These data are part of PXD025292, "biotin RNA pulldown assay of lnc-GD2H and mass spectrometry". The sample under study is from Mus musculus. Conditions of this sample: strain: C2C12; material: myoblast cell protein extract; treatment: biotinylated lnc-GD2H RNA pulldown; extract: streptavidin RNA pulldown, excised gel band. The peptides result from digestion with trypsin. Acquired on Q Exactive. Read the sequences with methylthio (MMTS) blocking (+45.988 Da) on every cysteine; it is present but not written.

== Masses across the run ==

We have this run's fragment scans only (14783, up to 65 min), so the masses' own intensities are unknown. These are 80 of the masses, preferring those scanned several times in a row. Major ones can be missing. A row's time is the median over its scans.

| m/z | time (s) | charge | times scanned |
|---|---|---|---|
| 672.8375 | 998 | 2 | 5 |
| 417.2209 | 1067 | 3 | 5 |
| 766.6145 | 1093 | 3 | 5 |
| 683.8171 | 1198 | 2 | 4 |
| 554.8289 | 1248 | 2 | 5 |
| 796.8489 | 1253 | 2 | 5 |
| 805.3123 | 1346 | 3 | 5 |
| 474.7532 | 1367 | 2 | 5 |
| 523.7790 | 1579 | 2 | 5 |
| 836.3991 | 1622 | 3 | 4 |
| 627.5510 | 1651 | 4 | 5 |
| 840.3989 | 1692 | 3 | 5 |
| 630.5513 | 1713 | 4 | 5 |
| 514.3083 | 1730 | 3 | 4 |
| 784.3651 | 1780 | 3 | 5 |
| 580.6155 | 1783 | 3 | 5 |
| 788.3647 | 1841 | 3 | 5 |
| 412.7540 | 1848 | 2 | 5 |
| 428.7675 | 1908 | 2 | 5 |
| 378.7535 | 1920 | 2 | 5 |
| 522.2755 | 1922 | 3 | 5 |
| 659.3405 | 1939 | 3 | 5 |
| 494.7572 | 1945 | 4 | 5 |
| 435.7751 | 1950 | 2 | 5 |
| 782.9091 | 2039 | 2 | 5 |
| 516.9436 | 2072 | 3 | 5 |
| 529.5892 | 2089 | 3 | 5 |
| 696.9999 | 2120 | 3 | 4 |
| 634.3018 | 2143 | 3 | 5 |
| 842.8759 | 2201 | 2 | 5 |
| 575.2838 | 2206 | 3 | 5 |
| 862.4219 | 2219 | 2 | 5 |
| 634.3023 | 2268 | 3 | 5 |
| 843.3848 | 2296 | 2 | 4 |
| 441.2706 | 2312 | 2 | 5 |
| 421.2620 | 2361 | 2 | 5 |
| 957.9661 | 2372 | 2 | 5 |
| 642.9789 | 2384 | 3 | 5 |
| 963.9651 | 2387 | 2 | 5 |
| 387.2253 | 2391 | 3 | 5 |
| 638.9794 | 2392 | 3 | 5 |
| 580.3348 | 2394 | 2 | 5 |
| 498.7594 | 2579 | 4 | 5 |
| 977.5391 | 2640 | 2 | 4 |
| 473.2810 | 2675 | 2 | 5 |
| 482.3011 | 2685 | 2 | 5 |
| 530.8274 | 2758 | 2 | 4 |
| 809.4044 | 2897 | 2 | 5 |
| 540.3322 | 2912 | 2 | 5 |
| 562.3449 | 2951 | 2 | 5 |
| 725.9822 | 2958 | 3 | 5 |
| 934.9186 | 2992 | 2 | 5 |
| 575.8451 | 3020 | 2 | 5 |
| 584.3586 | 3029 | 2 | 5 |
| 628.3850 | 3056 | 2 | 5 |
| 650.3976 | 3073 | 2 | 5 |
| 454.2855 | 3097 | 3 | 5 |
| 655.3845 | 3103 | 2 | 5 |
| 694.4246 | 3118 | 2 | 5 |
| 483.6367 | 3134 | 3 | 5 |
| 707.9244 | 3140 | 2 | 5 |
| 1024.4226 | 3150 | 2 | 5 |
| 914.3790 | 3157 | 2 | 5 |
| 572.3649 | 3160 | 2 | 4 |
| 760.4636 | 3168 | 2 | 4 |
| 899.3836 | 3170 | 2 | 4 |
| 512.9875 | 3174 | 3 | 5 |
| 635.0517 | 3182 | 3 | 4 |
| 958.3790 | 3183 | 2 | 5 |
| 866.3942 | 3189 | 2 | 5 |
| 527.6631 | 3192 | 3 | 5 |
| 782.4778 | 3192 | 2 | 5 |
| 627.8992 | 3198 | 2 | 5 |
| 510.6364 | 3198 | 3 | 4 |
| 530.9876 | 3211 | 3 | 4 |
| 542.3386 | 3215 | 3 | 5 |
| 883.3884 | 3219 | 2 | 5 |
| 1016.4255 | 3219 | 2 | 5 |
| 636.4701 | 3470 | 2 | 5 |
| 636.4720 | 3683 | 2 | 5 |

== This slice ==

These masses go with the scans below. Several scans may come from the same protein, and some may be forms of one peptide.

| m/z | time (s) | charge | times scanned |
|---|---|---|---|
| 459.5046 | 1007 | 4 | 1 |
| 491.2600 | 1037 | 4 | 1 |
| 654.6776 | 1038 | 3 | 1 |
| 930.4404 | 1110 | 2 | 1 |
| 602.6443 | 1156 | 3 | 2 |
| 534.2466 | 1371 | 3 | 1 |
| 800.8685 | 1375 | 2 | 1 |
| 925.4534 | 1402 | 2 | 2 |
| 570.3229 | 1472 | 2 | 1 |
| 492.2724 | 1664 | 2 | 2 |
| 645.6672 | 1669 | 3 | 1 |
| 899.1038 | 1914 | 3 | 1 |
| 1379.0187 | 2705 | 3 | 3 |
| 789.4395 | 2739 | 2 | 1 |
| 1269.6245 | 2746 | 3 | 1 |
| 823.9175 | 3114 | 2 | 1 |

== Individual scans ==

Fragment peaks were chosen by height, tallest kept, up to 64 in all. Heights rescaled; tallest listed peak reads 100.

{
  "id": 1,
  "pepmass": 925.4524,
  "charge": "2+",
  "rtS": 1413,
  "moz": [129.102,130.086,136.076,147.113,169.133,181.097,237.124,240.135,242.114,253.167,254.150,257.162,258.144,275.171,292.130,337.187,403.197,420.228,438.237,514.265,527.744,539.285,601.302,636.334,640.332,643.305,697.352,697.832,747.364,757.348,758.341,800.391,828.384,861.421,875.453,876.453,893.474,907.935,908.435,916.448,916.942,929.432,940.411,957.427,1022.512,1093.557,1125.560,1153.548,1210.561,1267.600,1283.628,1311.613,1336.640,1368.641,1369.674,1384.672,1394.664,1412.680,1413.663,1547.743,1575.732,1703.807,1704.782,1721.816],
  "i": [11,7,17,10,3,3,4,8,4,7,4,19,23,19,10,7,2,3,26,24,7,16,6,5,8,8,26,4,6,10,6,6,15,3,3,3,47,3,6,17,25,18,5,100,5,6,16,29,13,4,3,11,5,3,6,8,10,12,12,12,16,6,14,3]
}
Assignment: LREDENAEPVGTTYQK (0.99)
Protein: Drebrin (Dbn1, Q9QXS6)
Peak assignments: 147.113 y1 | 275.171 y2 | 438.237 y3 | 539.285 y4 | 640.332 y5 | 697.352 y6 | 893.474 y8 | 1022.512 y9 | 1093.557 y10 | 1336.640 y12 | 514.265 b4 | 643.305 b5 | 757.348 b6 | 828.384 b7 | 957.427 b8 | 527.744 b9++ | 1153.548 b10 | 1210.561 b11 | 1311.613 b12 | 1575.732 b14 | 129.102 y1-H2O | 130.086 y1-NH3 | 257.162 y2-H2O | 258.144 y2-NH3 | 876.453 y8-NH3 | 253.167 b2-NH3 | 1394.664 b13-H2O | 697.832 b13-H2O++ | 800.391 a7 | 929.432 a8 | 1125.560 a10 | 1283.628 a12 | 1547.743 a14 | 916.448 prec-H2O++ | 916.942 prec-NH3++ | 254.150 internal-PVG | 292.130 internal-YQ | 136.076 imm(Y)

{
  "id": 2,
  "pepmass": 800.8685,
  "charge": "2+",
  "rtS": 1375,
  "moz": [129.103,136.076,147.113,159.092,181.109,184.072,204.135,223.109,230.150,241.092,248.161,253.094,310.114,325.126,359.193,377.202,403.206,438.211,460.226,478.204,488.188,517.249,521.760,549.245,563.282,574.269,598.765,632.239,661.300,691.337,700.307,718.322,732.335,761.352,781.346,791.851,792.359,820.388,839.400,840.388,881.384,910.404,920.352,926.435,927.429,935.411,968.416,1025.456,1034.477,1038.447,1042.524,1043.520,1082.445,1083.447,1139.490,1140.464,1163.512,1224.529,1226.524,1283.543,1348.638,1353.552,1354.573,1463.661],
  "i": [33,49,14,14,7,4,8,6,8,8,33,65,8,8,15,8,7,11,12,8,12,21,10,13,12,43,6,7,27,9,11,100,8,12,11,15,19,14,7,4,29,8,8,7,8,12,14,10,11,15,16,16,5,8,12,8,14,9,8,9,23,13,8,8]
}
Assignment: HDGKEVDEGAWETK (0.99)
Protein: Protein LYRIC (Mtdh, Q80WJ7)
Peak assignments: 147.113 y1 | 248.161 y2 | 377.202 y3 | 563.282 y4 | 691.337 y6 | 820.388 y7 | 935.411 y8 | 1034.477 y9 | 1163.512 y10 | 1348.638 y12 | 1463.661 y13 | 732.335 y13++ | 253.094 b2 | 310.114 b3 | 438.211 b4 | 781.346 b7 | 1038.447 b10 | 1224.529 b11 | 1353.552 b12 | 129.103 y1-H2O | 230.150 y2-H2O | 359.193 y3-H2O | 549.245 b5-H2O | 791.851 prec-H2O++ | 792.359 prec-NH3++ | 159.092 imm(W)

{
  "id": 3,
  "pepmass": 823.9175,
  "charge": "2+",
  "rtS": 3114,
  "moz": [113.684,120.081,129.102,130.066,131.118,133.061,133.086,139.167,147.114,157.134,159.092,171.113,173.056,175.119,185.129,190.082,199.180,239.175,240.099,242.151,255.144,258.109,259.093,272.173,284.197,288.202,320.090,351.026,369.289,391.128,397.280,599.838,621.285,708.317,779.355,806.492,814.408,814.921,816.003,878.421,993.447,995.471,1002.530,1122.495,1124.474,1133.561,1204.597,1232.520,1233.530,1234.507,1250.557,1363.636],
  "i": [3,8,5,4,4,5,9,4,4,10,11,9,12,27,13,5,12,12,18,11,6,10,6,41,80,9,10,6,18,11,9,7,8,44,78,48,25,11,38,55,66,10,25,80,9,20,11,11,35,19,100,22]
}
Assignment: LGLIQEDVASSCIPR (0.99)
Protein: Serine/arginine repetitive matrix protein 2 (Srrm2, Q8BTI8)
Peak assignments: 175.119 y1 | 272.173 y2 | 621.285 y5 | 708.317 y6 | 779.355 y7 | 878.421 y8 | 993.447 y9 | 1122.495 y10 | 1250.557 y11 | 1363.636 y12 | 171.113 b2 | 284.197 b3 | 397.280 b4 | 255.144 y2-NH3 | 1233.530 y11-NH3 | 369.289 a4 | 240.099 internal-QE-H2O | 242.151 internal-IQ | 258.109 internal-QE

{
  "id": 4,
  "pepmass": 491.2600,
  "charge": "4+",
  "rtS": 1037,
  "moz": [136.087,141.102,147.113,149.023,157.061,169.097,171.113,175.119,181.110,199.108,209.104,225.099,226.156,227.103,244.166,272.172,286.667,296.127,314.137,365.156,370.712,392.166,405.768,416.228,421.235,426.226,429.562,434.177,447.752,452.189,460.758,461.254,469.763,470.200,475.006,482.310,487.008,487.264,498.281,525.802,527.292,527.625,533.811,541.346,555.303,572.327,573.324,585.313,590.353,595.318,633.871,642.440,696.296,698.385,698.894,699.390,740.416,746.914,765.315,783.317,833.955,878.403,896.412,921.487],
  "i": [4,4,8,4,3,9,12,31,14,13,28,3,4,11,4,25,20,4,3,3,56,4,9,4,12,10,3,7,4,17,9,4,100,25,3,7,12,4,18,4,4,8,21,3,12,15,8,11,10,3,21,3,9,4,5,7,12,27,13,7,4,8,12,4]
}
Assignment: HASSSPESLKPTPAPGSRR (0.99)
Protein: Serine/arginine repetitive matrix protein 2 (Srrm2, Q8BTI8)
Peak assignments: 175.119 y1 | 572.327 y5 | 286.667 y5++ | 740.416 y7 | 370.712 y7++ | 421.235 y8++ | 469.763 y9++ | 533.811 y10++ | 590.353 y11++ | 633.871 y12++ | 698.385 y13++ | 746.914 y14++ | 498.281 y14+++ | 527.292 y15+++ | 833.955 y16++ | 585.313 y17+++ | 209.104 b2 | 470.200 b5 | 696.296 b7 | 392.166 b8++ | 896.412 b9 | 555.303 y5-NH3 | 921.487 y9-NH3 | 460.758 y9-H2O++ | 461.254 y9-NH3++ | 365.156 b4-H2O | 452.189 b5-H2O | 765.315 b8-H2O | 878.403 b9-H2O | 181.110 a2 | 487.008 prec-NH3++++ | 141.102 internal-PA-CO | 169.097 internal-PA | 171.113 internal-PT-CO | 199.108 internal-PT | 226.156 internal-KP | 227.103 internal-PE | 296.127 internal-SPE-H2O | 314.137 internal-SPE

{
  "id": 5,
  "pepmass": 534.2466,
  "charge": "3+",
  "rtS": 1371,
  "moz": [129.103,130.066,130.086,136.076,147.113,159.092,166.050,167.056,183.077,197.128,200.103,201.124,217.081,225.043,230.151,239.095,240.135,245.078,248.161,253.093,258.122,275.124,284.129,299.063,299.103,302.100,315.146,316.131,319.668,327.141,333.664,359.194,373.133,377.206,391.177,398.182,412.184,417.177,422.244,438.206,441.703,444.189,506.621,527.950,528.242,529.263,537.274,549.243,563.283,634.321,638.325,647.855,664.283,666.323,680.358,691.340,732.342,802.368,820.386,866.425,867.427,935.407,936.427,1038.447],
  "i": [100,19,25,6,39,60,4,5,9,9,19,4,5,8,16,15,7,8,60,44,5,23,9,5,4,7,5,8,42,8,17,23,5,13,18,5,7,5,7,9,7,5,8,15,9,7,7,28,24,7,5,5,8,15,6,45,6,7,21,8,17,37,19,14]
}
Same neutral mass as scan 2, at another charge and at about the same time. Recurring here: scan 2's y1, y2, y3, y4, y6, y7, y8 and y13++.
Assignment: HDGKEVDEGAWETK (0.99)
Protein: Protein LYRIC (Mtdh, Q80WJ7)
Peak assignments: 147.113 y1 | 248.161 y2 | 377.206 y3 | 563.283 y4 | 634.321 y5 | 691.340 y6 | 820.386 y7 | 935.407 y8 | 732.342 y13++ | 253.093 b2 | 438.206 b4 | 284.129 b5++ | 666.323 b6 | 333.664 b6++ | 391.177 b7++ | 1038.447 b10 | 129.103 y1-H2O | 130.086 y1-NH3 | 230.151 y2-H2O | 359.194 y3-H2O | 802.368 y7-H2O | 549.243 b5-H2O | 275.124 b5-H2O++ | 638.325 a6 | 528.242 prec-H2O+++ | 217.081 internal-DE-CO | 245.078 internal-DE | 258.122 internal-AW | 302.100 internal-DEG | 315.146 internal-GAW | 316.131 internal-WE | 373.133 internal-DEGA | 417.177 internal-WET | 444.189 internal-EGAW | 159.092 imm(W)

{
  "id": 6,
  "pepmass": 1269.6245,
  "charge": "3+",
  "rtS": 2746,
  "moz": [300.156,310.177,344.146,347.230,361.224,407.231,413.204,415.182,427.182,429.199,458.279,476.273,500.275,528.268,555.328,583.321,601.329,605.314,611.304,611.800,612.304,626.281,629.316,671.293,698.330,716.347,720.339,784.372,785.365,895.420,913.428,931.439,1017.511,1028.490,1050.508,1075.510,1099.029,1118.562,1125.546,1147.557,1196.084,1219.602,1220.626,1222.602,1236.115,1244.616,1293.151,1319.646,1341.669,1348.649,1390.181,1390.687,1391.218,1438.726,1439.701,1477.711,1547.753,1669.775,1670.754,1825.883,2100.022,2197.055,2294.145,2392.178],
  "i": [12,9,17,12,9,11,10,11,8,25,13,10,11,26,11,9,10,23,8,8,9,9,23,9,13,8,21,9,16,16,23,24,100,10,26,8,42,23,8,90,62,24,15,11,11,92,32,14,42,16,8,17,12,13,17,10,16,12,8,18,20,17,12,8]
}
Assignment: ALDEVTSSQPPPPPPPPPPTQEAQETTPSLDEELSK (0.99)
Protein: Drebrin (Dbn1, Q9QXS6)
Peak assignments: 347.230 y3 | 476.273 y4 | 605.314 y5 | 720.339 y6 | 1017.511 y9 | 1118.562 y10 | 1219.602 y11 | 1348.649 y12 | 1547.753 y14 | 2100.022 y19 | 1050.508 y19++ | 2197.055 y20 | 1099.029 y20++ | 1147.557 y21++ | 1196.084 y22++ | 1244.616 y23++ | 1293.151 y24++ | 1341.669 y25++ | 1390.181 y26++ | 1438.726 y27++ | 300.156 b3 | 429.199 b4 | 528.268 b5 | 629.316 b6 | 716.347 b7 | 931.439 b9 | 1028.490 b10 | 1125.546 b11 | 1222.602 b12 | 1319.646 b13 | 611.304 b6-H2O | 698.330 b7-H2O | 785.365 b8-H2O | 913.428 b9-H2O | 500.275 a5 | 344.146 internal-DEV | 413.204 internal-PSLD | 583.321 internal-PPPPPP | 671.293 internal-PSLDEE | 1390.687 y26++ 13C

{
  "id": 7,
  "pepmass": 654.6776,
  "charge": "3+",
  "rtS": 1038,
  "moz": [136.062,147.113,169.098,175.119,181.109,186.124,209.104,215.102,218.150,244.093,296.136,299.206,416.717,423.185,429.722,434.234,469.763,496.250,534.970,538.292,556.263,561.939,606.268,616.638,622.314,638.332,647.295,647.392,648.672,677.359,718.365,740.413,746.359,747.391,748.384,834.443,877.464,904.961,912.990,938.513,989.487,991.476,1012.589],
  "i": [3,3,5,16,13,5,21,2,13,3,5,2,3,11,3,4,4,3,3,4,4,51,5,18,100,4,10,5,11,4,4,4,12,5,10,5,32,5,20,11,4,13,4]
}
The same neutral mass as scan 4, in a different charge state and at about the same time. Recurring here: scan 4's b2, y1, y7 and y9++.
Assignment: HASSSPESLKPTPAPGSRR (0.90)
Protein: Serine/arginine repetitive matrix protein 2 (Srrm2, Q8BTI8)
Peak assignments: 175.119 y1 | 740.413 y7 | 938.513 y9 | 469.763 y9++ | 877.464 y17++ | 912.990 y18++ | 209.104 b2 | 296.136 b3 | 181.109 a2 | 648.672 prec-H2O+++

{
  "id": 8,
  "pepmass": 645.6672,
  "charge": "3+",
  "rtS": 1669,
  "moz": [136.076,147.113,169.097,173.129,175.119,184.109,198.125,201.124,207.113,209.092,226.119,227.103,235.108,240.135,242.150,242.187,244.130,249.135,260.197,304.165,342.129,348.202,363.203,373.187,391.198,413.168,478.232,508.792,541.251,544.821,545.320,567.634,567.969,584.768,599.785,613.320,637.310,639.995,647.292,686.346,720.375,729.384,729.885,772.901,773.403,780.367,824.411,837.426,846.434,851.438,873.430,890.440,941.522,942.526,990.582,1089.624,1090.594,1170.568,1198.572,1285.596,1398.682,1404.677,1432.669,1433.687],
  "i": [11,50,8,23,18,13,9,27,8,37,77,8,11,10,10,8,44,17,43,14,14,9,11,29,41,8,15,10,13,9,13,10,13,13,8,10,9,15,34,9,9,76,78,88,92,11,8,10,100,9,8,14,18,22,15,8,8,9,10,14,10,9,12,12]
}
Assignment: DKFSPTQDRPESSTVLK (0.90)
Protein: Serine/arginine repetitive matrix protein 2 (Srrm2, Q8BTI8)
Peak assignments: 147.113 y1 | 260.197 y2 | 508.792 y9++ | 729.384 y13++ | 772.901 y14++ | 846.434 y15++ | 244.130 b2 | 391.198 b3 | 478.232 b4 | 242.187 y2-H2O | 720.375 y13-H2O++ | 837.426 y15-H2O++ | 226.119 b2-H2O | 227.103 b2-NH3 | 373.187 b3-H2O | 363.203 a3 | 639.995 prec-NH3+++ | 173.129 internal-TV-CO | 201.124 internal-TV | 207.113 internal-FS-CO | 235.108 internal-FS | 729.885 y13++ 13C | 773.403 y14++ 13C

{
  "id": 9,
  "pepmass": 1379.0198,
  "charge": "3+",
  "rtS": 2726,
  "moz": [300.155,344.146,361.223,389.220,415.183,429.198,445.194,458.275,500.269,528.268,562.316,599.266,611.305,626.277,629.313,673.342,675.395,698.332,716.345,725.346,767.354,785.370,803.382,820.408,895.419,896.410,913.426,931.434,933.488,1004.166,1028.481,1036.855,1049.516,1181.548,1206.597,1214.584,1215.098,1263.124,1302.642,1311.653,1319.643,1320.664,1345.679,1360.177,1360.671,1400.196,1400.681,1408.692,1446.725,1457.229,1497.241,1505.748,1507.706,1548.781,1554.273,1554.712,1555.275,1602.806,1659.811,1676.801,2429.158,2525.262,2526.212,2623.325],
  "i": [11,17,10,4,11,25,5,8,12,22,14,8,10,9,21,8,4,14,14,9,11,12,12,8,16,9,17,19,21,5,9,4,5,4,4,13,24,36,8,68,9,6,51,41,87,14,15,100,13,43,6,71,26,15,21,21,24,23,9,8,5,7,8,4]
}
Relative to scan 6, this peptide measures about 328.19 Da heavier. The peaks in common include that scan's b3, b4, b5, b6, b7, b9, b10 and b13. Shifted by that mass, divided by the ion's charge: scan 6's y5 to 933.488 (y8 here), y9 to 1345.679 (y12 here), y10 to 1446.725 (y13 here), y12 to 1676.801 (y15 here), y19++ to 1214.584 (y22++ here).
Assignment: ALDEVTSSQPPPPPPPPPPTQEAQETTPSLDEELSKEAK (0.99)
Protein: Drebrin (Dbn1, Q9QXS6)
Peak assignments: 562.316 y5 | 675.395 y6 | 933.488 y8 | 1345.679 y12 | 673.342 y12++ | 1446.725 y13 | 1676.801 y15 | 1214.584 y22++ | 2525.262 y23 | 1263.124 y23++ | 1311.653 y24++ | 1360.177 y25++ | 1408.692 y26++ | 1457.229 y27++ | 1505.748 y28++ | 1554.273 y29++ | 1602.806 y30++ | 300.155 b3 | 429.198 b4 | 528.268 b5 | 629.313 b6 | 716.345 b7 | 803.382 b8 | 931.434 b9 | 1028.481 b10 | 1319.643 b13 | 1659.811 y15-NH3 | 1400.196 y26-NH3++ | 1497.241 y28-NH3++ | 611.305 b6-H2O | 698.332 b7-H2O | 785.370 b8-H2O | 913.426 b9-H2O | 1302.642 b13-NH3 | 500.269 a5 | 344.146 internal-DEV | 389.220 internal-PPPP | 445.194 internal-DEVT | 1360.671 y25++ 13C

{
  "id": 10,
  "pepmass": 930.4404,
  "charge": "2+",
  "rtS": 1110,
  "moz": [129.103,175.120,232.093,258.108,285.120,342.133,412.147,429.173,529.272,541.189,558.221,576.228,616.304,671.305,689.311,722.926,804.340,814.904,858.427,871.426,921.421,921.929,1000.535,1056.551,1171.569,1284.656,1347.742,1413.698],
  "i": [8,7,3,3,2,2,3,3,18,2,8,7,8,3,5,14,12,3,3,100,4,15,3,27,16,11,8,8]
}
Assignment: SGSSQELDGKPSASPQER (0.99)
Protein: Serine/arginine repetitive matrix protein 2 (Srrm2, Q8BTI8)
Peak assignments: 175.120 y1 | 529.272 y4 | 616.304 y5 | 871.426 y8 | 1056.551 y10 | 1171.569 y11 | 1284.656 y12 | 1413.698 y13 | 814.904 y15++ | 858.427 y16++ | 232.093 b3 | 576.228 b6 | 689.311 b7 | 804.340 b8 | 429.173 b5-H2O | 558.221 b6-H2O | 671.305 b7-H2O | 921.929 prec-NH3++ | 258.108 internal-QE

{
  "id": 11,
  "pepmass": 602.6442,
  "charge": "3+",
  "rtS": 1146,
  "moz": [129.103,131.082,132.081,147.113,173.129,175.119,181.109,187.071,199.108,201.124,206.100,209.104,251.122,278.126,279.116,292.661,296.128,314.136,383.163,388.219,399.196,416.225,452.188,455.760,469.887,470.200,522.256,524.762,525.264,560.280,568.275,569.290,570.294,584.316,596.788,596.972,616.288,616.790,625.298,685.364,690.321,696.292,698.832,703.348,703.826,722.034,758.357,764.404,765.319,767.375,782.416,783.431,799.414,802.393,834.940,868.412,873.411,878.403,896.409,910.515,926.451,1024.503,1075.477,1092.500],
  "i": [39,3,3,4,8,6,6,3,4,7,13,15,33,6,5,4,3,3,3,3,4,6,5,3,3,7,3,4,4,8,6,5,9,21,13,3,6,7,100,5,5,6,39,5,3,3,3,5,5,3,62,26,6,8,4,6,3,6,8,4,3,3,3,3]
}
Against scan 4, this peptide measures about 156.10 Da lighter. The peaks in common include scan 4's b2, b5, b7, b9 and y1. Moved by the same mass, divided by the ion's charge: that scan's y5 to 416.225 (y4 here), y7 to 584.316 (y6 here), y7++ to 292.661 (y6++ here), y10++ to 455.760 (y9++ here).
Assignment: HASSSPESLKPTPAPGSR (0.99)
Protein: Serine/arginine repetitive matrix protein 2 (Srrm2, Q8BTI8)
Peak assignments: 175.119 y1 | 416.225 y4 | 584.316 y6 | 292.661 y6++ | 685.364 y7 | 782.416 y8 | 910.515 y9 | 455.760 y9++ | 799.414 y16++ | 834.940 y17++ | 209.104 b2 | 383.163 b4 | 470.200 b5 | 696.292 b7 | 896.409 b9 | 1024.503 b10 | 399.196 y4-NH3 | 764.404 y8-H2O | 278.126 b3-H2O | 452.188 b5-H2O | 765.319 b8-H2O | 878.403 b9-H2O | 181.109 a2 | 868.412 a9 | 596.972 prec-NH3+++ | 314.136 internal-SPE

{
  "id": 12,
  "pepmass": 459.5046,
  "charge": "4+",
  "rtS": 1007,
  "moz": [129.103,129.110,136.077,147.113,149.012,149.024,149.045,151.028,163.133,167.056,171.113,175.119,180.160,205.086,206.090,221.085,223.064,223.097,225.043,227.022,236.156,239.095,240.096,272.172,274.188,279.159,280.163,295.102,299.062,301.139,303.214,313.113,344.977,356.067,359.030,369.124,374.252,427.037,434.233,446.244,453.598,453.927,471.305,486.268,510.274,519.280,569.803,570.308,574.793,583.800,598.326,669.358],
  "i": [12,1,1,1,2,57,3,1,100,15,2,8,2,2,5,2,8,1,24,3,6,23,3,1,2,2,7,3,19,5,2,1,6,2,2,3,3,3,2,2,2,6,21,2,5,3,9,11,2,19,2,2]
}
Assignment: EAIREGRPQEPTPAKR (0.90)
Protein: Serine/arginine repetitive matrix protein 2 (Srrm2, Q8BTI8)
Peak assignments: 175.119 y1 | 303.214 y2 | 374.252 y3 | 471.305 y4 | 236.156 y4++ | 519.280 b9++ | 583.800 b10++ | 446.244 b8-H2O++ | 510.274 b9-H2O++ | 574.793 b10-H2O++

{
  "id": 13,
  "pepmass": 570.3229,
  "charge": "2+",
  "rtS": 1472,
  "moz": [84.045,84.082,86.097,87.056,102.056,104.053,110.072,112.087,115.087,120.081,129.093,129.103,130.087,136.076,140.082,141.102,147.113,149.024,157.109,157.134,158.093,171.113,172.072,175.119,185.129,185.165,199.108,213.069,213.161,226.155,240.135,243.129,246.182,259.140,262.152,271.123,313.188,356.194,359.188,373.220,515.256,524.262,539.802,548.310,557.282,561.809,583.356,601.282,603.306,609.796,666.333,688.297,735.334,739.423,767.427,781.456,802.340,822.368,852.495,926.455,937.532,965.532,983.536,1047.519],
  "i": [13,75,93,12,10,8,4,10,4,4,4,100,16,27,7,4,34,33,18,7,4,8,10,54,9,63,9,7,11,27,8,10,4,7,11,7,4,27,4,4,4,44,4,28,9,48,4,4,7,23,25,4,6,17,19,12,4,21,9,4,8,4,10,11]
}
Assignment: RMAPTPIPTR (0.99)
Protein: Drebrin (Dbn1, Q9QXS6)
Peak assignments: 175.119 y1 | 373.220 y3 | 583.356 y5 | 781.456 y7 | 852.495 y8 | 983.536 y9 | 359.188 b3 | 557.282 b5 | 767.427 b7 | 965.532 b9 | 157.109 y1-H2O | 158.093 y1-NH3 | 259.140 y2-NH3 | 356.194 y3-NH3 | 271.123 b2-NH3 | 937.532 a9 | 561.809 prec-NH3++ | 86.097 imm(L/I) | 104.053 imm(M) | 112.087 imm(R-NH3)

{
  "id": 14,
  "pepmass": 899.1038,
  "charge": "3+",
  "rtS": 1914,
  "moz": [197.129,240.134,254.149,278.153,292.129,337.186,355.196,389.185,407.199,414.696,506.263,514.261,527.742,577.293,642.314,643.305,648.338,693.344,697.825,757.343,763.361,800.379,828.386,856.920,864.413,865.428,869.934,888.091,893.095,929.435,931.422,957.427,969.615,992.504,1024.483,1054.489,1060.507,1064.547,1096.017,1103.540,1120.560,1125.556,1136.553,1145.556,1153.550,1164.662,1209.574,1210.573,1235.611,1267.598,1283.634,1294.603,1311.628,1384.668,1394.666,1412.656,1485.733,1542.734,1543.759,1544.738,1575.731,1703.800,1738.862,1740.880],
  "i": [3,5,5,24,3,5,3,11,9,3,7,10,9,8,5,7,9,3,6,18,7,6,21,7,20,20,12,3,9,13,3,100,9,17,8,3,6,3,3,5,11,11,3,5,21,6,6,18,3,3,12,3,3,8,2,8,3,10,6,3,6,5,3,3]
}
Relative to scan 1, this peptide measures about 845.40 Da heavier. The peaks in common include scan 1's b6, b7, b8, b9++, b10, b11, b12 and b14. Shifted by that mass: scan 1's y1 to 992.504 (y9 here), y2 to 1120.560 (y10 here), y3 to 1283.634 (y11 here), y4 to 1384.668 (y12 here), y5 to 1485.733 (y13 here).
Assignment: LREDENAEPVGTTYQKTDAAVEMK (0.99)
Protein: Drebrin (Dbn1, Q9QXS6)
Peak assignments: 278.153 y2 | 407.199 y3 | 506.263 y4 | 577.293 y5 | 648.338 y6 | 763.361 y7 | 864.413 y8 | 992.504 y9 | 1120.560 y10 | 1283.634 y11 | 642.314 y11++ | 1384.668 y12 | 1485.733 y13 | 1542.734 y14 | 1738.862 y16 | 869.934 y16++ | 514.261 b4 | 643.305 b5 | 757.343 b6 | 828.386 b7 | 414.696 b7++ | 957.427 b8 | 1054.489 b9 | 527.742 b9++ | 1153.550 b10 | 1210.573 b11 | 1311.628 b12 | 1412.656 b13 | 1575.731 b14 | 1703.800 b15 | 1024.483 b18++ | 1209.574 b22++ | 389.185 y3-H2O | 1103.540 y10-NH3 | 1294.603 b12-NH3 | 1394.666 b13-H2O | 697.825 b13-H2O++ | 1136.553 b21-NH3++ | 929.435 a8 | 1125.556 a10 | 893.095 prec-H2O+++ | 197.129 internal-PV | 254.149 internal-PVG | 292.129 internal-YQ | 355.196 internal-PVGT

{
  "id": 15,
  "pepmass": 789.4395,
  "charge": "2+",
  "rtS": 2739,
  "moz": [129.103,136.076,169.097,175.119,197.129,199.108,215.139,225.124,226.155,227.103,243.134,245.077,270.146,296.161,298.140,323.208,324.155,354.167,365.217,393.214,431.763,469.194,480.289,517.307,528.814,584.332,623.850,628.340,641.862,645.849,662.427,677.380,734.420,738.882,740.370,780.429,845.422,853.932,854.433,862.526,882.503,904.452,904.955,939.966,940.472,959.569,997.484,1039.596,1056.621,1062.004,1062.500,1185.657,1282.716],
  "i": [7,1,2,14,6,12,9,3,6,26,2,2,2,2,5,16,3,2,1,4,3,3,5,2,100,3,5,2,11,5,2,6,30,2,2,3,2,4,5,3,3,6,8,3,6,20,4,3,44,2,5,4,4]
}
Assignment: [-17.0265]-QIAPEPPKPYSLVR (0.99)
Protein: Serine/arginine repetitive matrix protein 2 (Srrm2, Q8BTI8)
Peak assignments: 175.119 y1 | 734.420 y6 | 431.763 y7++ | 959.569 y8 | 480.289 y8++ | 1056.621 y9 | 528.814 y9++ | 1185.657 y10 | 1282.716 y11 | 641.862 y11++ | 677.380 y12++ | 225.124 b2 | 296.161 b3 | 393.214 b4 | 1039.596 y9-NH3 | 584.332 y10-H2O++ | 197.129 a2 | 365.217 a4 | 780.429 prec-H2O++ | 169.097 internal-AP | 199.108 internal-PE-CO | 226.155 internal-PK | 227.103 internal-PE | 298.140 internal-APE | 323.208 internal-PPK | 324.155 internal-PEP | 136.076 imm(Y)

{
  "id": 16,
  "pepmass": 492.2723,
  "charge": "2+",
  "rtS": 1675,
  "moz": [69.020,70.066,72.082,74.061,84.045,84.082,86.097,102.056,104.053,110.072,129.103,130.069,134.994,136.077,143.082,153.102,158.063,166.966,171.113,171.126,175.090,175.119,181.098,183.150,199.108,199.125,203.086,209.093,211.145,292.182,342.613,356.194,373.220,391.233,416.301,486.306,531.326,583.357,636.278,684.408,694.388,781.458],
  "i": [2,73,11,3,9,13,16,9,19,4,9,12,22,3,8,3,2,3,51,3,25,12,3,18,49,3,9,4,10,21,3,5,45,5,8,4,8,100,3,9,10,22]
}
Relative to scan 13, the neutral mass is about 156.10 Da lighter. The peaks in common include that scan's y1, y3, y5 and y7. Shifted by that mass: that scan's b3 to 203.086 (b2 here).
Assignment: MAPTPIPTR (0.99)
Protein: Drebrin (Dbn1, Q9QXS6)
Peak assignments: 175.119 y1 | 373.220 y3 | 486.306 y4 | 583.357 y5 | 292.182 y5++ | 684.408 y6 | 781.458 y7 | 391.233 y7++ | 203.086 b2 | 356.194 y3-NH3 | 175.090 a2 | 171.113 internal-PT-CO | 181.098 internal-PT-H2O | 183.150 internal-PI-CO | 199.108 internal-PT | 211.145 internal-PI | 70.066 imm(P) | 74.061 imm(T) | 86.097 imm(L/I) | 104.053 imm(M)

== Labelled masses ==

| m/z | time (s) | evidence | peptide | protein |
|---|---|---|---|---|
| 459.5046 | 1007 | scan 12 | EAIREGRPQEPTPAKR | Srrm2 |
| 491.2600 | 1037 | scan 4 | HASSSPESLKPTPAPGSRR | Srrm2 |
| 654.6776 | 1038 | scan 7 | HASSSPESLKPTPAPGSRR | Srrm2 |
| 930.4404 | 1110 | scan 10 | SGSSQELDGKPSASPQER | Srrm2 |
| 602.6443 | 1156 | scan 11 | HASSSPESLKPTPAPGSR | Srrm2 |
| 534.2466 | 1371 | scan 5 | HDGKEVDEGAWETK | Mtdh |
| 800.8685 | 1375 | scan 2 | HDGKEVDEGAWETK | Mtdh |
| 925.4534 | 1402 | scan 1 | LREDENAEPVGTTYQK | Dbn1 |
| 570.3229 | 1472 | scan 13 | RMAPTPIPTR | Dbn1 |
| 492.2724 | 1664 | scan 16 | MAPTPIPTR | Dbn1 |
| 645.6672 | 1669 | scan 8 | DKFSPTQDRPESSTVLK | Srrm2 |
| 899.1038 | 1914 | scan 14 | LREDENAEPVGTTYQKTDAAVEMK | Dbn1 |
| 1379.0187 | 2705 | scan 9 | ALDEVTSSQPPPPPPPPPPTQEAQETTPSLDEELSKEAK | Dbn1 |
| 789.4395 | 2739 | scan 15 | [-17.0265]-QIAPEPPKPYSLVR | Srrm2 |
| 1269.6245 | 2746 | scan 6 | ALDEVTSSQPPPPPPPPPPTQEAQETTPSLDEELSK | Dbn1 |
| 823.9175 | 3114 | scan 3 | LGLIQEDVASSCIPR | Srrm2 |

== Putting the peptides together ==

- Scans 1, 6, 9, 13, 14 and 16: 6 peptides of Drebrin (Dbn1, Q9QXS6). These scans cover residues 150-173, 375-384 and 403-441 of its 706 residues.
- Scans 3, 4, 7, 8, 10, 11, 12 and 15: 7 peptides of Serine/arginine repetitive matrix protein 2 (Srrm2, Q8BTI8). These scans cover residues 162-175, 431-449, 1133-1164, 1495-1512 and 2542-2557 of its 2703 residues.